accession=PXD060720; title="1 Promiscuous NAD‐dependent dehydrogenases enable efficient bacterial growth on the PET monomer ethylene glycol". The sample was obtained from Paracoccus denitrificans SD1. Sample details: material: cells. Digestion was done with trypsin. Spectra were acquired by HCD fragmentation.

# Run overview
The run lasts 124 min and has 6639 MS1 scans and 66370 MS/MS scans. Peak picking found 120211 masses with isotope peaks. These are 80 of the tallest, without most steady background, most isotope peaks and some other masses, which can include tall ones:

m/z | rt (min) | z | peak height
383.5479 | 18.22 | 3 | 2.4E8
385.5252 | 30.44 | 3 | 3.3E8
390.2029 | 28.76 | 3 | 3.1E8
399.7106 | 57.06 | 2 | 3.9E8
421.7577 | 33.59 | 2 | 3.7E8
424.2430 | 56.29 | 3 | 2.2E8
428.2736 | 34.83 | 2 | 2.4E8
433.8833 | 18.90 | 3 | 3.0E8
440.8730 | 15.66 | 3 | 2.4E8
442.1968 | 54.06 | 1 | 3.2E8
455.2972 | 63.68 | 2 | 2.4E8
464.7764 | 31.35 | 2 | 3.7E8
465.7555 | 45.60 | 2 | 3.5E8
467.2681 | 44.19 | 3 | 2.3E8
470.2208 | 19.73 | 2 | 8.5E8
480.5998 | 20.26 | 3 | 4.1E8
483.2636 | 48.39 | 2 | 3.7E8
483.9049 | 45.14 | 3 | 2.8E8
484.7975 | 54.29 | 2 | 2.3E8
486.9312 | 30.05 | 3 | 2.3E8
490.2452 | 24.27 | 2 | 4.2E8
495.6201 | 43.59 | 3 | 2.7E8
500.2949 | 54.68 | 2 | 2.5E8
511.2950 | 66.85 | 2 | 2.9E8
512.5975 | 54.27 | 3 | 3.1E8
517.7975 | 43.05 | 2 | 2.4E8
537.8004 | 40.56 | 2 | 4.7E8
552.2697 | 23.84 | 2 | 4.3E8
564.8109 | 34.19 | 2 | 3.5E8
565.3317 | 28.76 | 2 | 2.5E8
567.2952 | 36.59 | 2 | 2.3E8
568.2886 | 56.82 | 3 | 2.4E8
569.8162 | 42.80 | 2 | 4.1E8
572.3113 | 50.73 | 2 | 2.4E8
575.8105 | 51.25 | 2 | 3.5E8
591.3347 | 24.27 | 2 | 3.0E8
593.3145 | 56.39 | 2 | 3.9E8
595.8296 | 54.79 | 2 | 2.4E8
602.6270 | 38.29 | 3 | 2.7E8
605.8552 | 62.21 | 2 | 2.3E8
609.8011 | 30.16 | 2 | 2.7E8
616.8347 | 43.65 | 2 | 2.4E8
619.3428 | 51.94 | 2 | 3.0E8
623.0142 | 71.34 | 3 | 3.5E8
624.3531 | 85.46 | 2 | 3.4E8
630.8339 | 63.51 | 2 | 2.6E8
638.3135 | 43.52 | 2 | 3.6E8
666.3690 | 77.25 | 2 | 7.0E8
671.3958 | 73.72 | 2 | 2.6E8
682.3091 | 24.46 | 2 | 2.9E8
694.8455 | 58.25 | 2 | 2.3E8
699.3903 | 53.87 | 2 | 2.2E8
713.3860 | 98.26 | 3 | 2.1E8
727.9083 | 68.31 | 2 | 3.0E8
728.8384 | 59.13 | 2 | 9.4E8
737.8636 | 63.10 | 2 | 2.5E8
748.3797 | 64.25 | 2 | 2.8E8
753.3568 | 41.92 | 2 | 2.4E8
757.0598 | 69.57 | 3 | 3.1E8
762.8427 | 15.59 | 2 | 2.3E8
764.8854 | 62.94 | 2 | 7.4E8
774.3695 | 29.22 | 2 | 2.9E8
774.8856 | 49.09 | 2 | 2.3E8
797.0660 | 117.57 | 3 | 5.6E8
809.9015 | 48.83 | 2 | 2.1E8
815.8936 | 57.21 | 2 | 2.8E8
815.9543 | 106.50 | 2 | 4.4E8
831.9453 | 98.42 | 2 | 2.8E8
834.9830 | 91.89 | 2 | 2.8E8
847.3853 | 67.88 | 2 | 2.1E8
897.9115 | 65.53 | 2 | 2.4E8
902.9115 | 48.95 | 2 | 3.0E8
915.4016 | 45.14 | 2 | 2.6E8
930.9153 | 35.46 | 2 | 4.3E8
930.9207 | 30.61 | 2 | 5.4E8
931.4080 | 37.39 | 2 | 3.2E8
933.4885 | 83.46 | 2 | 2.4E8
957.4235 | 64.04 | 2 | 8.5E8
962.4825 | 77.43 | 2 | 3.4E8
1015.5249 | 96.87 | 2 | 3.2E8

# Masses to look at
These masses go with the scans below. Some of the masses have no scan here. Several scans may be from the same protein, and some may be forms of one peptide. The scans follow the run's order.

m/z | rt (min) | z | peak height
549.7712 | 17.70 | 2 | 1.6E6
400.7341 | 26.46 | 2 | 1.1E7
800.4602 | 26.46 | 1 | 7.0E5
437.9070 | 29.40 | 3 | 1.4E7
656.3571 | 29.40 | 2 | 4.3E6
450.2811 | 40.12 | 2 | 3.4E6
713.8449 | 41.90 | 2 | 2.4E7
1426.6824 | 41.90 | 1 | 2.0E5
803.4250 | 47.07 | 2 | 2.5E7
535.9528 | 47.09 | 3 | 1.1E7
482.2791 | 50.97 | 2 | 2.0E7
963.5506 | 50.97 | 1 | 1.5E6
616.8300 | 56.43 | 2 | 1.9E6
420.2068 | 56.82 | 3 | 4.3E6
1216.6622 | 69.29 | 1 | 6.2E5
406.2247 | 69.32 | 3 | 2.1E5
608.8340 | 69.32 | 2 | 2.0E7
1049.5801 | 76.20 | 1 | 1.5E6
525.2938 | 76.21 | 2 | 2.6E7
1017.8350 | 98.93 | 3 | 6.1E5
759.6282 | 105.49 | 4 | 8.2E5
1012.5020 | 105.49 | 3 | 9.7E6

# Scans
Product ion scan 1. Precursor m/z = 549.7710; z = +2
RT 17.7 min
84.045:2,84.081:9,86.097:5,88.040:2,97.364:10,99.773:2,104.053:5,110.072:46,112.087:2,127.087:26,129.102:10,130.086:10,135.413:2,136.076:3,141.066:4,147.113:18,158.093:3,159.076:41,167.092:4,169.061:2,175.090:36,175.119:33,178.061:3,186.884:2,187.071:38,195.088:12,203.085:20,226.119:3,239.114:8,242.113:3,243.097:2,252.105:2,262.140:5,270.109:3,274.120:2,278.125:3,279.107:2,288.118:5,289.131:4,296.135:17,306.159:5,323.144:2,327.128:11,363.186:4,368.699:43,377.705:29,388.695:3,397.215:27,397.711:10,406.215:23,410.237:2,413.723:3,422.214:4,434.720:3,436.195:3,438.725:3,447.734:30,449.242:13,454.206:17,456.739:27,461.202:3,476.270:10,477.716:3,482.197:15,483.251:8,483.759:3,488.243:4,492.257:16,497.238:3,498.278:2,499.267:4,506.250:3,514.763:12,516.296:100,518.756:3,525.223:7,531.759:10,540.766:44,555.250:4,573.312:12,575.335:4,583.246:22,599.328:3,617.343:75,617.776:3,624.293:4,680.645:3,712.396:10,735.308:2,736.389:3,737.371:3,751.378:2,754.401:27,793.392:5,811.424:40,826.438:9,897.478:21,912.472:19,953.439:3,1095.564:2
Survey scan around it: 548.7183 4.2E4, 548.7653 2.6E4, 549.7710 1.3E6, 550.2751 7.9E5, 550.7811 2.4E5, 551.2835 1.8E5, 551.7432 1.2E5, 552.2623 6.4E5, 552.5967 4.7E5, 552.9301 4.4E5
What each peak is:
mz,ion
175.119,y(1) +R
306.159,y(2) +M
516.296,y(4) +PI
617.343,y(5) +T
754.401,y(6) +H
377.705,y(6) 2+
811.424,y(7) +G
406.215,y(7) 2+
912.472,y(8) +T
456.739,y(8) 2+
492.257,y(9) 2+ +A
187.071,b(2) +DA
288.118,b(3) +T
482.197,b(5) +GH
583.246,b(6) +T
158.093,y(1)-NH3
289.131,y(2)-NH3
499.267,y(4)-NH3
599.328,y(5)-H2O
736.389,y(6)-H2O
737.371,y(6)-NH3
368.699,y(6)-H2O 2+
397.215,y(7)-H2O 2+
447.734,y(8)-H2O 2+
483.251,y(9)-H2O 2+
169.061,b(2)-H2O
270.109,b(3)-H2O
327.128,b(4)-H2O
88.040,a(1)
159.076,a(2)
454.206,a(5)
555.250,a(6)
540.766,precursor-H2O 2+
167.092,internal GH-CO
195.088,internal GH
239.114,internal HT
278.125,internal TGH-H2O
296.135,internal TGH
86.097,imm(L/I)
104.053,imm(M)
110.072,imm(H)
112.087,imm(R-NH3)
Peptide: DATGHTPIMR (secure, 99%)
Looks chimeric with: AMANHVLTDK (2+, m/z 550.28): y(1) 147.113, b(2) 203.085, y(2) 262.140, b(3) 274.120, y(3) 363.186, y(4) 476.270, b(5) 525.223, y(5) 575.335, b(6) 624.293, y(6) 712.396, y(7) 826.438, y(8) 897.478

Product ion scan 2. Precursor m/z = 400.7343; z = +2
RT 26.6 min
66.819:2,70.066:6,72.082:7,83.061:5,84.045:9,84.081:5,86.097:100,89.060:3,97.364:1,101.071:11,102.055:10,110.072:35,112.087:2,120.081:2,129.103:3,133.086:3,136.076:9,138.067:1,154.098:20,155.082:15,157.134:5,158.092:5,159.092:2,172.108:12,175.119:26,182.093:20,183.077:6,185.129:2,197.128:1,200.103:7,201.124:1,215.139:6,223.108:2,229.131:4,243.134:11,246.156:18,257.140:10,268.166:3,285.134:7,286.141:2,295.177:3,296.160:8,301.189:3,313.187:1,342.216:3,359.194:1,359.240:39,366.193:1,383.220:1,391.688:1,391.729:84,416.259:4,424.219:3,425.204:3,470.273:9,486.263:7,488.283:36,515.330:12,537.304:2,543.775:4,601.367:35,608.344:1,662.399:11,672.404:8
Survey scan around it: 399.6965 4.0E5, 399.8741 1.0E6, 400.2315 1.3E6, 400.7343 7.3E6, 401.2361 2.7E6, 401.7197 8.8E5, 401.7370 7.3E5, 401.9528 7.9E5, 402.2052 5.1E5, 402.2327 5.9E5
What each peak is:
mz,ion
175.119,y(1) +R
246.156,y(2) +A
359.240,y(3) +L
488.283,y(4) +E
601.367,y(5) +L
301.189,y(5) 2+
672.404,y(6) +A
200.103,b(2) +QA
313.187,b(3) +L
158.092,y(1)-NH3
229.131,y(2)-NH3
342.216,y(3)-NH3
470.273,y(4)-H2O
182.093,b(2)-H2O
183.077,b(2)-NH3
295.177,b(3)-H2O
296.160,b(3)-NH3
424.219,b(4)-H2O
425.204,b(4)-NH3
537.304,b(5)-H2O
608.344,b(6)-H2O
101.071,a(1)
172.108,a(2)
391.729,precursor-H2O 2+
157.134,internal AL-CO
185.129,internal AL
215.139,internal LE-CO
243.134,internal LE
84.045,imm(E-H2O)
86.097,imm(L/I)
102.055,imm(E)
112.087,imm(R-NH3)
Peptide: QALELAR (secure, 99%)

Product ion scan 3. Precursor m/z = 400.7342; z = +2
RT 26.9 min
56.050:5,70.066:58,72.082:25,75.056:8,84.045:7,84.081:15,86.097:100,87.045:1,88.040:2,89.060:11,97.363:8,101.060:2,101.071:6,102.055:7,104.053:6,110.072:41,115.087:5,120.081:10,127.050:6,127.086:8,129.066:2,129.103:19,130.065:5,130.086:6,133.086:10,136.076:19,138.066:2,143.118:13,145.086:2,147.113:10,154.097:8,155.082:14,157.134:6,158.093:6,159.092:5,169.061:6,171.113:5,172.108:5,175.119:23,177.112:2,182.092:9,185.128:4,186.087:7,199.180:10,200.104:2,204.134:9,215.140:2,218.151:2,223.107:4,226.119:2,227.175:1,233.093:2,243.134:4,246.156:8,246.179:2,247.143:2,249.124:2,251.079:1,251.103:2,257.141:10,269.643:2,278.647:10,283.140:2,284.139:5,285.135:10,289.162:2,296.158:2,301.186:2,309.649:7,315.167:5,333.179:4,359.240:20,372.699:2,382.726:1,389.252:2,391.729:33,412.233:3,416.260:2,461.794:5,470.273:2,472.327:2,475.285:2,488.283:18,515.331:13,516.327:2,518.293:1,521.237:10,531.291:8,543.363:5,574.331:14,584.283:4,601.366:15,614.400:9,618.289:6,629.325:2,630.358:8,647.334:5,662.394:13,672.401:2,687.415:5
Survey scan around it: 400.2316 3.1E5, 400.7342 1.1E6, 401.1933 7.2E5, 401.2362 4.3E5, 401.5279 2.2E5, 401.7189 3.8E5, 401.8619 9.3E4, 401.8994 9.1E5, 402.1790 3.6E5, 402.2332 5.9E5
Same precursor as scan 2 and at about the same time. Recurring here: that scan's b(2), y(1), y(2), y(3), y(4), y(5), y(5) 2+ and y(6).
What each peak is:
mz,ion
175.119,y(1) +R
246.156,y(2) +A
359.240,y(3) +L
488.283,y(4) +E
601.366,y(5) +L
301.186,y(5) 2+
672.401,y(6) +A
200.104,b(2) +QA
158.093,y(1)-NH3
470.273,y(4)-H2O
182.092,b(2)-H2O
296.158,b(3)-NH3
101.071,a(1)
172.108,a(2)
391.729,precursor-H2O 2+
84.045,imm(E-H2O)
86.097,imm(L/I)
102.055,imm(E)
Peptide: QALELAR (secure, 99%)

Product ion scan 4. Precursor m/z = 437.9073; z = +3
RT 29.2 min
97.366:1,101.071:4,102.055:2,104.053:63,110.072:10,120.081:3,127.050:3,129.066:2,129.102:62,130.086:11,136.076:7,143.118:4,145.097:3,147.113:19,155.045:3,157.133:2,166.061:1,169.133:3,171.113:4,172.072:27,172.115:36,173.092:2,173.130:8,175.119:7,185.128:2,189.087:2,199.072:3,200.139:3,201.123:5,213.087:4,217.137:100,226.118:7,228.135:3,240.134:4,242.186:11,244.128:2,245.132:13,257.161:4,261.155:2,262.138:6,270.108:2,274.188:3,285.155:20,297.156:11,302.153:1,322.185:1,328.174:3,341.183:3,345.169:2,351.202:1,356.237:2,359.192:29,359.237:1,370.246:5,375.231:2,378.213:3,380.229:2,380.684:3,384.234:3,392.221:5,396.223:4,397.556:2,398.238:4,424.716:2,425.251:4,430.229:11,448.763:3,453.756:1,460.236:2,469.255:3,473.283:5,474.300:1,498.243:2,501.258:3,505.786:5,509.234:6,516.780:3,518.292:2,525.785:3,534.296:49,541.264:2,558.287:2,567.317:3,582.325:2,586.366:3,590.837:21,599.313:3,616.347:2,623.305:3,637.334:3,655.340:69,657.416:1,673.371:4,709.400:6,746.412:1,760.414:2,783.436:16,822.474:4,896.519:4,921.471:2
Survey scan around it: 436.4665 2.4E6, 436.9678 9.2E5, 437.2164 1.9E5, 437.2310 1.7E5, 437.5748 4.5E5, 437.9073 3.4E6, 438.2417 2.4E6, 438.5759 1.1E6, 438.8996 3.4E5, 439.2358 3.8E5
What each peak is:
mz,ion
147.113,y(1) +K
262.138,y(2) +D
359.192,y(3) +P
430.229,y(4) +A
558.287,y(5) +Q
655.340,y(6) +P
328.174,y(6) 2+
783.436,y(7) +K
392.221,y(7) 2+
896.519,y(8) +L
448.763,y(8) 2+
505.786,y(9) 2+ +N
534.296,y(10) 2+ +G
590.837,y(11) 2+ +L
245.132,b(2) +ML
302.153,b(3) +G
129.102,y(1)-H2O
130.086,y(1)-NH3
244.128,y(2)-H2O
341.183,y(3)-H2O
541.264,y(5)-NH3
637.334,y(6)-H2O
582.325,y(11)-NH3 2+
217.137,a(2)
143.118,internal LG-CO
171.113,internal LG
172.072,internal GN
200.139,internal NL-CO
213.087,internal PD
226.118,internal PQ
228.135,internal NL
242.186,internal LK
285.155,internal LGN
297.156,internal PQA
398.238,internal LGNL
425.251,internal KPQA
509.234,internal PQAPD
101.071,imm(Q)
104.053,imm(M)
Peptide: MLGNLKPQAPDK (secure, 99%)

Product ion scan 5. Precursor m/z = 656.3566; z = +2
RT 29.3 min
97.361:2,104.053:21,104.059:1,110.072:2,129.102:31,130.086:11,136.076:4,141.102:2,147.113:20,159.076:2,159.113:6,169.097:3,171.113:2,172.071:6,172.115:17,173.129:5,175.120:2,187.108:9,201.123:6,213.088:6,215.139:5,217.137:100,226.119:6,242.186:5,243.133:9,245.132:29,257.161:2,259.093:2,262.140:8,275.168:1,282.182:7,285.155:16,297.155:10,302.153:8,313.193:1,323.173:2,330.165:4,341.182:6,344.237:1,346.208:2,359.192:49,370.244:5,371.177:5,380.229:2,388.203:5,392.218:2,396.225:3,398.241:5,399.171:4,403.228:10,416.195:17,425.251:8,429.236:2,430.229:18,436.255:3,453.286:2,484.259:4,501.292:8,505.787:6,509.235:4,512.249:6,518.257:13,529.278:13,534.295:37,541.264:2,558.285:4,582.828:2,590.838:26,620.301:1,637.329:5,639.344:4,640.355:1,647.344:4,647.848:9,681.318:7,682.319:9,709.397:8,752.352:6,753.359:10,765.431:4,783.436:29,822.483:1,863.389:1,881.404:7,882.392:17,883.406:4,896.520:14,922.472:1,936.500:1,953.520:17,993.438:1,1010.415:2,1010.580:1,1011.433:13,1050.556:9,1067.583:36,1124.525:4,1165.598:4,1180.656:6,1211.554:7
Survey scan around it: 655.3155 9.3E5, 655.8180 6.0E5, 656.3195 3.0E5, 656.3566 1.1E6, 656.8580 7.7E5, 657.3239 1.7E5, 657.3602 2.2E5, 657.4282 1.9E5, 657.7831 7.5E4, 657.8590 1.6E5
Same neutral mass as scan 4, in a different charge state and at about the same time. Shared peaks include that scan's y(4), y(5), y(7), y(7) 2+, y(8), y(9) 2+, y(10) 2+ and y(11) 2+.
What each peak is:
mz,ion
147.113,y(1) +K
262.140,y(2) +D
359.192,y(3) +P
430.229,y(4) +A
558.285,y(5) +Q
783.436,y(7) +KP
392.218,y(7) 2+
896.520,y(8) +L
505.787,y(9) 2+ +N
1067.583,y(10) +G
534.295,y(10) 2+
590.838,y(11) 2+ +L
245.132,b(2) +ML
302.153,b(3) +G
416.195,b(4) +N
529.278,b(5) +L
953.520,b(9)
1165.598,b(11) +PD
129.102,y(1)-H2O
130.086,y(1)-NH3
341.182,y(3)-H2O
541.264,y(5)-NH3
637.329,y(6)-H2O
765.431,y(7)-H2O
399.171,b(4)-NH3
512.249,b(5)-NH3
936.500,b(9)-NH3
217.137,a(2)
388.203,a(4)
647.848,precursor-NH3 2+
141.102,internal AP-CO
169.097,internal AP
171.113,internal LG
172.071,internal GN
213.088,internal PD
226.119,internal PQ
242.186,internal LK
285.155,internal LGN
297.155,internal PQA
398.241,internal LGNL
425.251,internal KPQA
509.235,internal PQAPD
104.053,imm(M)
Peptide: MLGNLKPQAPDK (secure, 99%)

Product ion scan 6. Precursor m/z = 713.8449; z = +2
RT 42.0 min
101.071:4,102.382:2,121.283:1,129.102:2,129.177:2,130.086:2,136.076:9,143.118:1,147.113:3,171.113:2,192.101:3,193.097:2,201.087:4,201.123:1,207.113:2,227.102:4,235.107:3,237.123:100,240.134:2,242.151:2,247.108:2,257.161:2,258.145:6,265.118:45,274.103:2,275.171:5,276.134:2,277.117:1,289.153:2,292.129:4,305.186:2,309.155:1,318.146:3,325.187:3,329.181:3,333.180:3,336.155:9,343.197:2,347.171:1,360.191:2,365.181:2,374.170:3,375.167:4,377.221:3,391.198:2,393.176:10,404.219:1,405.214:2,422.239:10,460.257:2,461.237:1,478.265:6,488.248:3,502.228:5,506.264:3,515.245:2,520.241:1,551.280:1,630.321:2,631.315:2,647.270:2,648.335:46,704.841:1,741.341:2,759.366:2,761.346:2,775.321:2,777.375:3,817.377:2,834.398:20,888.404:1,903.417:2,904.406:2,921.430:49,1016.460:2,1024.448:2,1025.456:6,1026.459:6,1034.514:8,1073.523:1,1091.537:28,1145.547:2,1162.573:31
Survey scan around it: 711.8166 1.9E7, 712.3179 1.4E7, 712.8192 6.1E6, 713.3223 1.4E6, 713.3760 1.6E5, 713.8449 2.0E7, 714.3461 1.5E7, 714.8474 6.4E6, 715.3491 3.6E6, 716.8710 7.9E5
What each peak is:
mz,ion
147.113,y(1) +K
275.171,y(2) +Q
422.239,y(3) +F
551.280,y(4) +E
648.335,y(5) +P
777.375,y(6) +E
834.398,y(7) +G
921.430,y(8) +S
1034.514,y(9) +L
1091.537,y(10) +G
1162.573,y(11) +A
265.118,b(2) +TY
336.155,b(3) +A
393.176,b(4) +G
506.264,b(5) +L
129.102,y(1)-H2O
130.086,y(1)-NH3
257.161,y(2)-H2O
258.145,y(2)-NH3
405.214,y(3)-NH3
630.321,y(5)-H2O
759.366,y(6)-H2O
817.377,y(7)-NH3
903.417,y(8)-H2O
904.406,y(8)-NH3
1073.523,y(10)-H2O
1145.547,y(11)-NH3
247.108,b(2)-H2O
318.146,b(3)-H2O
375.167,b(4)-H2O
488.248,b(5)-H2O
761.346,b(8)-H2O
237.123,a(2)
365.181,a(4)
478.265,a(5)
704.841,precursor-H2O 2+
143.118,internal GL-CO
171.113,internal GL
201.123,internal LS
207.113,internal YA-CO
227.102,internal EP
235.107,internal YA
242.151,internal AGL
274.103,internal SGE
276.134,internal FQ
277.117,internal EF
292.129,internal YAG
329.181,internal AGLS
374.170,internal PEF
502.228,internal PEFQ
101.071,imm(Q)
136.076,imm(Y)
Peptide: TYAGLSGEPEFQK (secure, 99%)

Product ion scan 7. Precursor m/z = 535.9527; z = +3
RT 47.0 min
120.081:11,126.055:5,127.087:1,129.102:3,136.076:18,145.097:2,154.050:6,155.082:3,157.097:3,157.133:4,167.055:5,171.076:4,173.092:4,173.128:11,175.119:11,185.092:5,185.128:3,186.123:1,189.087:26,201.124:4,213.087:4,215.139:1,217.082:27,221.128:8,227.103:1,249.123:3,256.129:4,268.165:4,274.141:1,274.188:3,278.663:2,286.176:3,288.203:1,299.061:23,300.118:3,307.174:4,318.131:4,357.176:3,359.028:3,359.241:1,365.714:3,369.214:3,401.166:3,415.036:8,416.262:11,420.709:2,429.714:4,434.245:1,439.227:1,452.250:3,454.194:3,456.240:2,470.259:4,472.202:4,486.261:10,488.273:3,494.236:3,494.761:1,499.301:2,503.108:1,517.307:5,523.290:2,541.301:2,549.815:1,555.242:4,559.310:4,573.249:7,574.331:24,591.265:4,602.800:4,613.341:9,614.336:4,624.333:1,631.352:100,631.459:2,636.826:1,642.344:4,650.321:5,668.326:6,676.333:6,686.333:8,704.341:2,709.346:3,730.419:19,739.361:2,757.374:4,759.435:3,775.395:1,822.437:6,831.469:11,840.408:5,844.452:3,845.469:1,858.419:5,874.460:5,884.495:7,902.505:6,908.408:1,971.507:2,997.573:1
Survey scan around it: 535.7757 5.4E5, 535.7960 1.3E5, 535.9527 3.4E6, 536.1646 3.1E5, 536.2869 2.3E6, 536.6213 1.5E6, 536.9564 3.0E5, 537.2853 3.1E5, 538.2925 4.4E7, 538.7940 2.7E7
What each peak is:
mz,ion
175.119,y(1) +R
288.203,y(2) +L
359.241,y(3) +A
416.262,y(4) +G
517.307,y(5) +T
574.331,y(6) +G
631.352,y(7) +G
730.419,y(8) +V
365.714,y(8) 2+
831.469,y(9) +T
902.505,y(10) +A
217.082,b(2) +SE
318.131,b(3) +T
591.265,b(6) +TAT
704.341,b(7) +L
499.301,y(5)-H2O
278.663,y(6)-H2O 2+
613.341,y(7)-H2O
307.174,y(7)-H2O 2+
884.495,y(10)-H2O
997.573,y(11)-H2O
549.815,y(12)-H2O 2+
300.118,b(3)-H2O
401.166,b(4)-H2O
472.202,b(5)-H2O
573.249,b(6)-H2O
686.333,b(7)-H2O
757.374,b(8)-H2O
858.419,b(9)-H2O
189.087,a(2)
129.102,internal VG-CO
145.097,internal TA-CO
155.082,internal TA-H2O
157.097,internal VG
157.133,internal LA-CO
173.092,internal TA
173.128,internal TV-CO
185.128,internal LA
201.124,internal TV
215.139,internal TL
256.129,internal TTA-H2O
268.165,internal ATL-H2O
274.141,internal TTA
286.176,internal ATL
Peptide: SETTATLATVGGTGALR (secure, 99%)

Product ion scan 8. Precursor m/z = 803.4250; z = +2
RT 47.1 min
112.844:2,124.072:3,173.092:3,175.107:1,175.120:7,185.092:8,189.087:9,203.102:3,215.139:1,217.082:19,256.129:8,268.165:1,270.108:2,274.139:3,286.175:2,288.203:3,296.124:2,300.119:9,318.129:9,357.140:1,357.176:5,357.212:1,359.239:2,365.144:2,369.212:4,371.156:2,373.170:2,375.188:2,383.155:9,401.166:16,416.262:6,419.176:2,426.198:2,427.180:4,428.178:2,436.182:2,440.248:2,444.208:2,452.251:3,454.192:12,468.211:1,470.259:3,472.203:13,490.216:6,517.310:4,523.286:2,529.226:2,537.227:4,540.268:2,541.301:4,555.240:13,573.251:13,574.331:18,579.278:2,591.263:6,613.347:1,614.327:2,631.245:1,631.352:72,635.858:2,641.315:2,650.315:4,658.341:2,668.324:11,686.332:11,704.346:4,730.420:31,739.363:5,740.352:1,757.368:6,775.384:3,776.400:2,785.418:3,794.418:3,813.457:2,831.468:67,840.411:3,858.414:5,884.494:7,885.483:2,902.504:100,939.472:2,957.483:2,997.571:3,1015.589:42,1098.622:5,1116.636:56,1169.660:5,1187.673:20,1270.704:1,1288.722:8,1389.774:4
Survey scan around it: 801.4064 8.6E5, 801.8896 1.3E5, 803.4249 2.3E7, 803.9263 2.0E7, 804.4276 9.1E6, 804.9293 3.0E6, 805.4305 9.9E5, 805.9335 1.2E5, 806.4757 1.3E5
Same neutral mass as scan 7, at another charge and at about the same time. Recurring here: that scan's y(3), y(4), y(5), y(6), y(7), y(8), y(9) and y(10).
What each peak is:
mz,ion
175.120,y(1) +R
288.203,y(2) +L
359.239,y(3) +A
416.262,y(4) +G
517.310,y(5) +T
574.331,y(6) +G
631.352,y(7) +G
730.420,y(8) +V
831.468,y(9) +T
902.504,y(10) +A
1015.589,y(11) +L
1116.636,y(12) +T
1187.673,y(13) +A
1288.722,y(14) +T
1389.774,y(15) +T
217.082,b(2) +SE
318.129,b(3) +T
419.176,b(4) +T
490.216,b(5) +A
591.263,b(6) +T
704.346,b(7) +L
775.384,b(8) +A
613.347,y(7)-H2O
614.327,y(7)-NH3
813.457,y(9)-H2O
884.494,y(10)-H2O
885.483,y(10)-NH3
997.571,y(11)-H2O
1098.622,y(12)-H2O
1169.660,y(13)-H2O
1270.704,y(14)-H2O
635.858,y(14)-H2O 2+
300.119,b(3)-H2O
401.166,b(4)-H2O
472.203,b(5)-H2O
573.251,b(6)-H2O
686.332,b(7)-H2O
757.368,b(8)-H2O
858.414,b(9)-H2O
957.483,b(10)-H2O
189.087,a(2)
794.418,precursor-H2O 2+
173.092,internal TA
175.107,internal TT-CO
185.092,internal TT-H2O
203.102,internal TT
215.139,internal TL
256.129,internal TTA-H2O
268.165,internal ATL-H2O
274.139,internal TTA
286.175,internal ATL
357.212,internal ATLA
375.188,internal TTAT
Peptide: SETTATLATVGGTGALR (secure, 99%)

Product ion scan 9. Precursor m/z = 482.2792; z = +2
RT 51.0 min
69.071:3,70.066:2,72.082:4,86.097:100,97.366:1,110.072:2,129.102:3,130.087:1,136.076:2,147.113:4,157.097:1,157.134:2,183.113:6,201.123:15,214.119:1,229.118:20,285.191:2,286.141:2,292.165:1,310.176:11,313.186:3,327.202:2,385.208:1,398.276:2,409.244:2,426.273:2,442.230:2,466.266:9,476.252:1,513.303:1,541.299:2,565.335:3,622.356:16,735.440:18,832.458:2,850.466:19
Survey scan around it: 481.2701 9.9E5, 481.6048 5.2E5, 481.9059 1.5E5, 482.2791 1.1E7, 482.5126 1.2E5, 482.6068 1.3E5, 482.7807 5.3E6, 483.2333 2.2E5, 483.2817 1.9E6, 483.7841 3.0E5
What each peak is:
mz,ion
147.113,y(1) +K
310.176,y(2) +Y
409.244,y(3) +V
466.266,y(4) +G
565.335,y(5) +V
622.356,y(6) +G
735.440,y(7) +L
850.466,y(8) +D
229.118,b(2) +ID
129.102,y(1)-H2O
130.087,y(1)-NH3
292.165,y(2)-H2O
832.458,y(8)-H2O
201.123,a(2)
157.097,internal GV
214.119,internal GVG
286.141,internal DLG
313.186,internal GVGV
327.202,internal LGVG
385.208,internal DLGV
72.082,imm(V)
86.097,imm(L/I)
136.076,imm(Y)
Peptide: IDLGVGVYK (secure, 99%)

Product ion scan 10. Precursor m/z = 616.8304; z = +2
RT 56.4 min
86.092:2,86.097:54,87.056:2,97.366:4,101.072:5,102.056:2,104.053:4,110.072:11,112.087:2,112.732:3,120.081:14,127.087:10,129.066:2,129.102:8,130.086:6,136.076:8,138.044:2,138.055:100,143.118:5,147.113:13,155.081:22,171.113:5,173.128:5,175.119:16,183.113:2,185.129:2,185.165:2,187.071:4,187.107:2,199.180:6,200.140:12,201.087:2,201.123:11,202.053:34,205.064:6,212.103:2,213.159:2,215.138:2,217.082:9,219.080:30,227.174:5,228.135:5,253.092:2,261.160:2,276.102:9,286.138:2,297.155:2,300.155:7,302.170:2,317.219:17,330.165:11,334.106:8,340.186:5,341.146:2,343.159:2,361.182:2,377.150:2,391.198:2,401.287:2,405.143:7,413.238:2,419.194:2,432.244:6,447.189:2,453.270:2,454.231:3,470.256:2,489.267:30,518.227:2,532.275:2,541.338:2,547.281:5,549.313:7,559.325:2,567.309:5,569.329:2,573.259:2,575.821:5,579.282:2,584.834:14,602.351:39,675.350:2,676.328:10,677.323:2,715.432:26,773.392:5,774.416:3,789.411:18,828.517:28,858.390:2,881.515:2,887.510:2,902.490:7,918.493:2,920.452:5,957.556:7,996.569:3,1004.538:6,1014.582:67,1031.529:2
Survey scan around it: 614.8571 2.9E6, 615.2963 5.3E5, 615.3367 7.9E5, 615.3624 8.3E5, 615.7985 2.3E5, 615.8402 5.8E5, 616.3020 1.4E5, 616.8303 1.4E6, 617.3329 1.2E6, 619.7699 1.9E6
What each peak is:
mz,ion
147.113,y(1) +K
317.219,y(3) +GL
432.244,y(4) +D
489.267,y(5) +G
602.351,y(6) +L
715.432,y(7) +I
828.517,y(8) +L
957.556,y(9) +E
1014.582,y(10) +G
219.080,b(2) +AM(ox)
276.102,b(3) +G
405.143,b(4) +E
518.227,b(5) +L
129.102,y(1)-H2O
130.086,y(1)-NH3
996.569,y(10)-H2O
155.081,b(2)-CH4SO
212.103,b(3)-CH4SO
341.146,b(4)-CH4SO
454.231,b(5)-CH4SO
567.309,b(6)-CH4SO
377.150,a(4)
584.834,precursor-CH4SO 2+
143.118,internal LG-CO
171.113,internal LG
187.071,internal GE
199.180,internal LI-CO
205.064,internal M(ox)G
227.174,internal LI
286.138,internal LGD
300.155,internal GEL
334.106,internal M(ox)GE
343.159,internal LGDG
413.238,internal GELI
447.189,internal M(ox)GEL
86.097,imm(L/I)
102.056,imm(E)
104.053,imm(M)
Peptide: AM(ox)GELILGDGLK (secure, 99%)

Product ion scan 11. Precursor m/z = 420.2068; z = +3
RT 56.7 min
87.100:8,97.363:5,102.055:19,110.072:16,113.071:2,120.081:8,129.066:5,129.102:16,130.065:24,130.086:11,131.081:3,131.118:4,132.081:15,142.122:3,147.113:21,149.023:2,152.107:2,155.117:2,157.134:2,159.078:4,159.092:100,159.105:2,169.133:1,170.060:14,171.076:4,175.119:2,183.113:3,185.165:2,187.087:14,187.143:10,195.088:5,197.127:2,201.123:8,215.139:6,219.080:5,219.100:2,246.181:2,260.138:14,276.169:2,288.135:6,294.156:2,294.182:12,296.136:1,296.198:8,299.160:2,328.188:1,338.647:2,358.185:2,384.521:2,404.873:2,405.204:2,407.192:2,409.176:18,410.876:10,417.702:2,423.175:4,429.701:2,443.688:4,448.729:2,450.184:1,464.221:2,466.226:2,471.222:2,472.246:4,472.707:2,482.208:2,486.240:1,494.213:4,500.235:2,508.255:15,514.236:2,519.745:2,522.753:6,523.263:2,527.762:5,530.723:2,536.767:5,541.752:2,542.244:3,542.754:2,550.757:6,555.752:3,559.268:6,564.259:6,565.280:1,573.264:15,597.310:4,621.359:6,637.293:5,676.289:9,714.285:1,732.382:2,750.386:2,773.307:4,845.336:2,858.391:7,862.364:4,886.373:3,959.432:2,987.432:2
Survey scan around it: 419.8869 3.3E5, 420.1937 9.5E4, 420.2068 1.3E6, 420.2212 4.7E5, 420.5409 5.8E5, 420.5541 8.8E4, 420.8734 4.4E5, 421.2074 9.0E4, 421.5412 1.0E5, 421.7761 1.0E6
What each peak is: no ion series assigned
Peptide: none found

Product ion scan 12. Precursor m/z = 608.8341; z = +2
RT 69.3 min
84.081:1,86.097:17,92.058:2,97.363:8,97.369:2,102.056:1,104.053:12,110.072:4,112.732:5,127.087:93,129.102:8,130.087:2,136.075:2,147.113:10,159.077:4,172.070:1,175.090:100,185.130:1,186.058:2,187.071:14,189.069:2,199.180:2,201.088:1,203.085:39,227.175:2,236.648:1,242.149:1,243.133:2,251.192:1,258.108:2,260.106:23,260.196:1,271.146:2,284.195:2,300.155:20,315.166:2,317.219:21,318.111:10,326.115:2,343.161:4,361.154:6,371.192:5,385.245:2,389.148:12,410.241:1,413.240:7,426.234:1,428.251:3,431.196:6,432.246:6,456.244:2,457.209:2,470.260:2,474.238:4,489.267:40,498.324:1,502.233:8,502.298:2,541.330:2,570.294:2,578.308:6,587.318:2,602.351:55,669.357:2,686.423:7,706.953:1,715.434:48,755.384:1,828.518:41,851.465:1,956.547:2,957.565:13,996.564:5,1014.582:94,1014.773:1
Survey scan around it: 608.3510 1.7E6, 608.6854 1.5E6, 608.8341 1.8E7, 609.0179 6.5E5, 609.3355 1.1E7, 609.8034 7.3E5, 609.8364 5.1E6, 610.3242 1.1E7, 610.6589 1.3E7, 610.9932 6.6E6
Compared with scan 10, the neutral mass is about 15.99 Da lighter. Recurring here: that scan's y(3), y(4), y(5), y(6), y(7), y(8), y(9) and y(10). Moved by the same mass: that scan's b(2) to 203.085, b(3) to 260.106, b(4) to 389.148, b(5) to 502.233.
What each peak is:
mz,ion
147.113,y(1) +K
260.196,y(2) +L
317.219,y(3) +G
432.246,y(4) +D
489.267,y(5) +G
602.351,y(6) +L
715.434,y(7) +I
828.518,y(8) +L
957.565,y(9) +E
1014.582,y(10) +G
203.085,b(2) +AM
260.106,b(3) +G
389.148,b(4) +E
502.233,b(5) +L
129.102,y(1)-H2O
130.087,y(1)-NH3
996.564,y(10)-H2O
175.090,a(2)
361.154,a(4)
474.238,a(5)
159.077,internal GE-CO
187.071,internal GE
189.069,internal MG
199.180,internal LI-CO
227.175,internal LI
243.133,internal EL
284.195,internal ILG
300.155,internal GEL
318.111,internal MGE
343.161,internal LGDG
413.240,internal GELI
431.196,internal MGEL
84.081,imm(K-NH3)
86.097,imm(L/I)
102.056,imm(E)
104.053,imm(M)
Peptide: AMGELILGDGLK (secure, 99%)

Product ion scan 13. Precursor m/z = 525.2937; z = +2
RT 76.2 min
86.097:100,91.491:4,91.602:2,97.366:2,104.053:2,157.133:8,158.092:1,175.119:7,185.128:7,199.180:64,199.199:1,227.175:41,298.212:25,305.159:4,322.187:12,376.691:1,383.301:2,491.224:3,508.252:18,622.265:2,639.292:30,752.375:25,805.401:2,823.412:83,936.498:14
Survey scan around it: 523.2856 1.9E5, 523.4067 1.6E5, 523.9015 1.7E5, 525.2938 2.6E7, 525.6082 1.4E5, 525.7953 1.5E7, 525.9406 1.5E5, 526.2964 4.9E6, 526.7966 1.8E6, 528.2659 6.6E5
What each peak is:
mz,ion
175.119,y(1) +R
322.187,y(2) +F
508.252,y(4) +GE
639.292,y(5) +M
752.375,y(6) +L
376.691,y(6) 2+
823.412,y(7) +A
936.498,y(8) +L
227.175,b(2) +IL
298.212,b(3) +A
158.092,y(1)-NH3
305.159,y(2)-NH3
491.224,y(4)-NH3
622.265,y(5)-NH3
805.401,y(7)-H2O
199.180,a(2)
157.133,internal LA-CO
185.128,internal LA
86.097,imm(L/I)
104.053,imm(M)
Peptide: ILALMGEFR (secure, 99%)

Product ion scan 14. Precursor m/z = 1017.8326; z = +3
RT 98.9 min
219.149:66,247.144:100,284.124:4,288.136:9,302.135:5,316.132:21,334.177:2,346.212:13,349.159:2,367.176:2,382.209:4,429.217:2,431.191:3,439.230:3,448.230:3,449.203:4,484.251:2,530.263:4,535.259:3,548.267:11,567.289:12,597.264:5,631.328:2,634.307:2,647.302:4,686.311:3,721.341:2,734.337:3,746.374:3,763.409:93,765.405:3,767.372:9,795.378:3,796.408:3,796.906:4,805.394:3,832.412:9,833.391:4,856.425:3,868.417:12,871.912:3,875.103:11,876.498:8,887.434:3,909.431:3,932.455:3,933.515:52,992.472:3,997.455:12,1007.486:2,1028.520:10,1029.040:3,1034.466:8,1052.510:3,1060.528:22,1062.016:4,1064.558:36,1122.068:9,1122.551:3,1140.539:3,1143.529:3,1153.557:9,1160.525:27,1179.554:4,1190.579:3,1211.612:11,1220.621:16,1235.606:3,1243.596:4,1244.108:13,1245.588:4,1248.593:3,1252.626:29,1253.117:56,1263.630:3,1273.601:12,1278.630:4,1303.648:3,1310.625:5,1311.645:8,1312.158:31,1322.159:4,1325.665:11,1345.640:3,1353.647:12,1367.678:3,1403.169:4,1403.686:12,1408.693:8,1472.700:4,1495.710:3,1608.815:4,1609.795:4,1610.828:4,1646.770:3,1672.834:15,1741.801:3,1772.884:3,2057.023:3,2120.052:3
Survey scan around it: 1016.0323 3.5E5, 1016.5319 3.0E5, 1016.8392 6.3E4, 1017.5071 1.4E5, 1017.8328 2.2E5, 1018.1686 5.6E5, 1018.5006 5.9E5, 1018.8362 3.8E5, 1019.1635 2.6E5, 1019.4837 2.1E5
What each peak is:
mz,ion
439.230,y(3) +TYR
567.289,y(4) +Q
763.409,y(6) +PV
382.209,y(6) 2+
876.498,y(7) +L
933.515,y(8) +G
1064.558,y(9) +M
1211.612,y(10) +F
1325.665,y(11) +N
1472.700,y(12) +M(ox)
1672.834,y(14) +SI
2120.052,y(18)
1060.528,y(18) 2+
1153.557,y(19) 2+ +W
1252.626,y(21) 2+ +PT
1353.647,y(23) 2+ +SD
1403.169,y(24) 2+ +V
247.144,b(2) +VF
346.212,b(3) +V
548.267,b(5) +SD
746.374,b(7) +PT
932.455,b(8) +W
1143.529,b(10) +PN
1608.815,y(14)-CH4SO
1028.520,y(18)-CH4SO 2+
1220.621,y(21)-CH4SO 2+
1243.596,y(21)-H2O 2+
1244.108,y(21)-NH3 2+
530.263,b(5)-H2O
219.149,a(2)
284.124,internal VSD-H2O
288.136,internal TW
302.135,internal VSD
334.177,internal FVS
349.159,internal PNH
448.230,internal PNHV
449.203,internal FVSD
535.259,internal PNHVS
1253.117,y(21) 2+ isotope
Peptide: VFVSDPTWPNHVSIM(ox)NFMGLPVQTYR (secure, 99%)

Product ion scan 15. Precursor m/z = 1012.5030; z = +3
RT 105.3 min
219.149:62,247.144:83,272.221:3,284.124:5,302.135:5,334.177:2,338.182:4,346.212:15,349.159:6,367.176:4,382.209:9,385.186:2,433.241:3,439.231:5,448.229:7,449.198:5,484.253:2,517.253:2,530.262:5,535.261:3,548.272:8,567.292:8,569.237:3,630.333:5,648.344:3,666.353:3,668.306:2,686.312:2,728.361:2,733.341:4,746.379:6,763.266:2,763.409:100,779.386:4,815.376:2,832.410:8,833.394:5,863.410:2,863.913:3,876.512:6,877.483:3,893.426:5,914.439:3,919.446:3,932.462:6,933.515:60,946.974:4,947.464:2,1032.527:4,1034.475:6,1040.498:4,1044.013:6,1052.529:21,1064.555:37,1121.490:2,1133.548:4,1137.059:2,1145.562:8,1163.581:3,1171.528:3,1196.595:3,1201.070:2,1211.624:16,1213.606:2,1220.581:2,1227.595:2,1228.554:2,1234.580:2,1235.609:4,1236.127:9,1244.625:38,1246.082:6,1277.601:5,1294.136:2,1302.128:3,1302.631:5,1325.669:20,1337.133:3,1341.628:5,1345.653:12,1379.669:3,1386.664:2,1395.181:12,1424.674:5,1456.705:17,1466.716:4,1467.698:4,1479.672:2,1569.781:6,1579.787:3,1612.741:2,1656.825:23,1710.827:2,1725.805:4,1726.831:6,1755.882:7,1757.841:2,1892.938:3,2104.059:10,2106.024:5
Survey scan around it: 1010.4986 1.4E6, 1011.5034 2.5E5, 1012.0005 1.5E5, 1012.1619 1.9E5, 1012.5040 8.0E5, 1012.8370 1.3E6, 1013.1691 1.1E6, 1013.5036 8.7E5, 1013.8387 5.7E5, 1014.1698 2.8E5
Compared with scan 14, the neutral mass is about 15.99 Da lighter. Recurring here: that scan's y(3), y(4), y(6), y(6) 2+, y(8), y(9), y(10) and y(11). Shifted by that mass, divided by the ion's charge: that scan's y(12) to 1456.705, y(14) to 1656.825, y(18) to 2104.059, y(18) 2+ to 1052.529, y(19) 2+ to 1145.562.
What each peak is:
mz,ion
338.182,y(2) +YR
439.231,y(3) +T
567.292,y(4) +Q
666.353,y(5) +V
763.409,y(6) +P
382.209,y(6) 2+
933.515,y(8) +GL
1064.555,y(9) +M
1211.624,y(10) +F
1325.669,y(11) +N
1456.705,y(12) +M
1569.781,y(13) +I
1656.825,y(14) +S
1755.882,y(15) +V
1892.938,y(16) +H
946.974,y(16) 2+
2104.059,y(18) +PN
1052.529,y(18) 2+
1145.562,y(19) 2+ +W
1244.625,y(21) 2+ +PT
1302.128,y(22) 2+ +D
1345.653,y(23) 2+ +S
1395.181,y(24) 2+ +V
247.144,b(2) +VF
346.212,b(3) +V
433.241,b(4) +S
548.272,b(5) +D
746.379,b(7) +PT
932.462,b(8) +W
1379.669,b(12)
1466.716,b(13) +S
1579.787,b(14) +I
1710.827,b(15) +M
1137.059,b(20) 2+
648.344,y(5)-H2O
1044.013,y(18)-NH3 2+
1235.609,y(21)-H2O 2+
1337.133,y(23)-NH3 2+
1386.664,y(24)-NH3 2+
530.262,b(5)-H2O
728.361,b(7)-H2O
914.439,b(8)-H2O
219.149,a(2)
284.124,internal VSD-H2O
302.135,internal VSD
334.177,internal FVS
349.159,internal PNH
367.176,internal PTW-H2O
385.186,internal PTW
448.229,internal PNHV
535.261,internal PNHVS
733.341,internal PTWPNH
1302.631,y(22) 2+ isotope
Peptide: VFVSDPTWPNHVSIMNFMGLPVQTYR (secure, 99%)

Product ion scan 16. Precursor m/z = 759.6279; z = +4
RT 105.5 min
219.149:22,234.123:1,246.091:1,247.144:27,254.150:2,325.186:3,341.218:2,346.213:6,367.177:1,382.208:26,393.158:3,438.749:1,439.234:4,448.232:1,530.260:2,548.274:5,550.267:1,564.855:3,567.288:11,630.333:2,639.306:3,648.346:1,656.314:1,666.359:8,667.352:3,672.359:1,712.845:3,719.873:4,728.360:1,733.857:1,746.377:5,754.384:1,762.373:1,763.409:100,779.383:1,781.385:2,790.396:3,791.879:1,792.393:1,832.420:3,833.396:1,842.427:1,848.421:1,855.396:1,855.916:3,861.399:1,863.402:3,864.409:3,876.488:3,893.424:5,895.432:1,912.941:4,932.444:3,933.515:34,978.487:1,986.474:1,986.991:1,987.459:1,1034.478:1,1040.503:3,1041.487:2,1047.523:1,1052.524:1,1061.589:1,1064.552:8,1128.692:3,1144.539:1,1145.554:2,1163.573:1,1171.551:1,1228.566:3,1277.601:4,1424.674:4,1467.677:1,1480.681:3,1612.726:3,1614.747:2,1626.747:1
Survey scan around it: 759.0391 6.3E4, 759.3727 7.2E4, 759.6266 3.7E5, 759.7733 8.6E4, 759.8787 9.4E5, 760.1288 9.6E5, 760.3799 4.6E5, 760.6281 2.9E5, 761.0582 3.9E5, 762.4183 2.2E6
Same neutral mass as scan 15, at another charge and at about the same time. Recurring here: that scan's y(4), y(5), y(6), y(6) 2+, y(8), y(9), y(18) 2+ and y(19) 2+.
What each peak is:
mz,ion
439.234,y(3) +TYR
567.288,y(4) +Q
666.359,y(5) +V
763.409,y(6) +P
382.208,y(6) 2+
876.488,y(7) +L
438.749,y(7) 2+
933.515,y(8) +G
1064.552,y(9) +M
1052.524,y(18) 2+
1145.554,y(19) 2+ +W
247.144,b(2) +VF
346.213,b(3) +V
548.274,b(5) +SD
746.377,b(7) +PT
932.444,b(8) +W
733.857,b(13) 2+
790.396,b(14) 2+ +I
855.916,b(15) 2+ +M
912.941,b(16) 2+ +N
986.474,b(17) 2+ +F
550.267,y(4)-NH3
648.346,y(5)-H2O
1047.523,y(9)-NH3
530.260,b(5)-H2O
728.360,b(7)-H2O
781.385,b(14)-H2O 2+
219.149,a(2)
246.091,internal MN
325.186,internal PVQ
393.158,internal MNF
448.232,internal PNHV
Peptide: VFVSDPTWPNHVSIMNFMGLPVQTYR (secure, 99%)

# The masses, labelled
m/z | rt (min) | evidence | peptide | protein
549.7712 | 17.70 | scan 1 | DATGHTPIMR | tyrB
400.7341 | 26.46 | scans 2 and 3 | QALELAR | tyrB
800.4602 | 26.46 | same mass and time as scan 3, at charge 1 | QALELAR | tyrB
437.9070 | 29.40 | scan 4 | MLGNLKPQAPDK | tyrB
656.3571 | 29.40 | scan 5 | MLGNLKPQAPDK | tyrB
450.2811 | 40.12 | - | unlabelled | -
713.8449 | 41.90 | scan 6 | TYAGLSGEPEFQK | tyrB
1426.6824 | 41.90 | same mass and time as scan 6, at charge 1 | TYAGLSGEPEFQK | tyrB
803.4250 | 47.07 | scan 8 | SETTATLATVGGTGALR | tyrB
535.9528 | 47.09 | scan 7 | SETTATLATVGGTGALR | tyrB
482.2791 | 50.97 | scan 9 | IDLGVGVYK | tyrB
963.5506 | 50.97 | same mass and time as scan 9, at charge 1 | IDLGVGVYK | tyrB
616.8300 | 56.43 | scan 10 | AM(ox)GELILGDGLK | tyrB
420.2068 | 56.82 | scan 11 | unlabelled | -
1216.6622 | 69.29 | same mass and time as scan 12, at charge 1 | AMGELILGDGLK | tyrB
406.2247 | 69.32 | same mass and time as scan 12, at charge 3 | AMGELILGDGLK | tyrB
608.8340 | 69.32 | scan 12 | AMGELILGDGLK | tyrB
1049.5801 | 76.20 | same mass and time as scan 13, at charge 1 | ILALMGEFR | tyrB
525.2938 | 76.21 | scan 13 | ILALMGEFR | tyrB
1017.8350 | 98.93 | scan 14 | VFVSDPTWPNHVSIM(ox)NFMGLPVQTYR | tyrB
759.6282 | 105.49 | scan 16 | VFVSDPTWPNHVSIMNFMGLPVQTYR | tyrB
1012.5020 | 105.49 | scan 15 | VFVSDPTWPNHVSIMNFMGLPVQTYR | tyrB

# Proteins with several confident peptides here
- Scans 1, 2, 3, 4, 5, 6, 7, 8, 9, 10, 12, 13, 14, 15 and 16: 9 peptides of Aromatic-amino-acid aminotransferase (tyrB, P95468). These scans cover residues 1-21, 29-47, 64-112 and 120-145 of its 394 residues.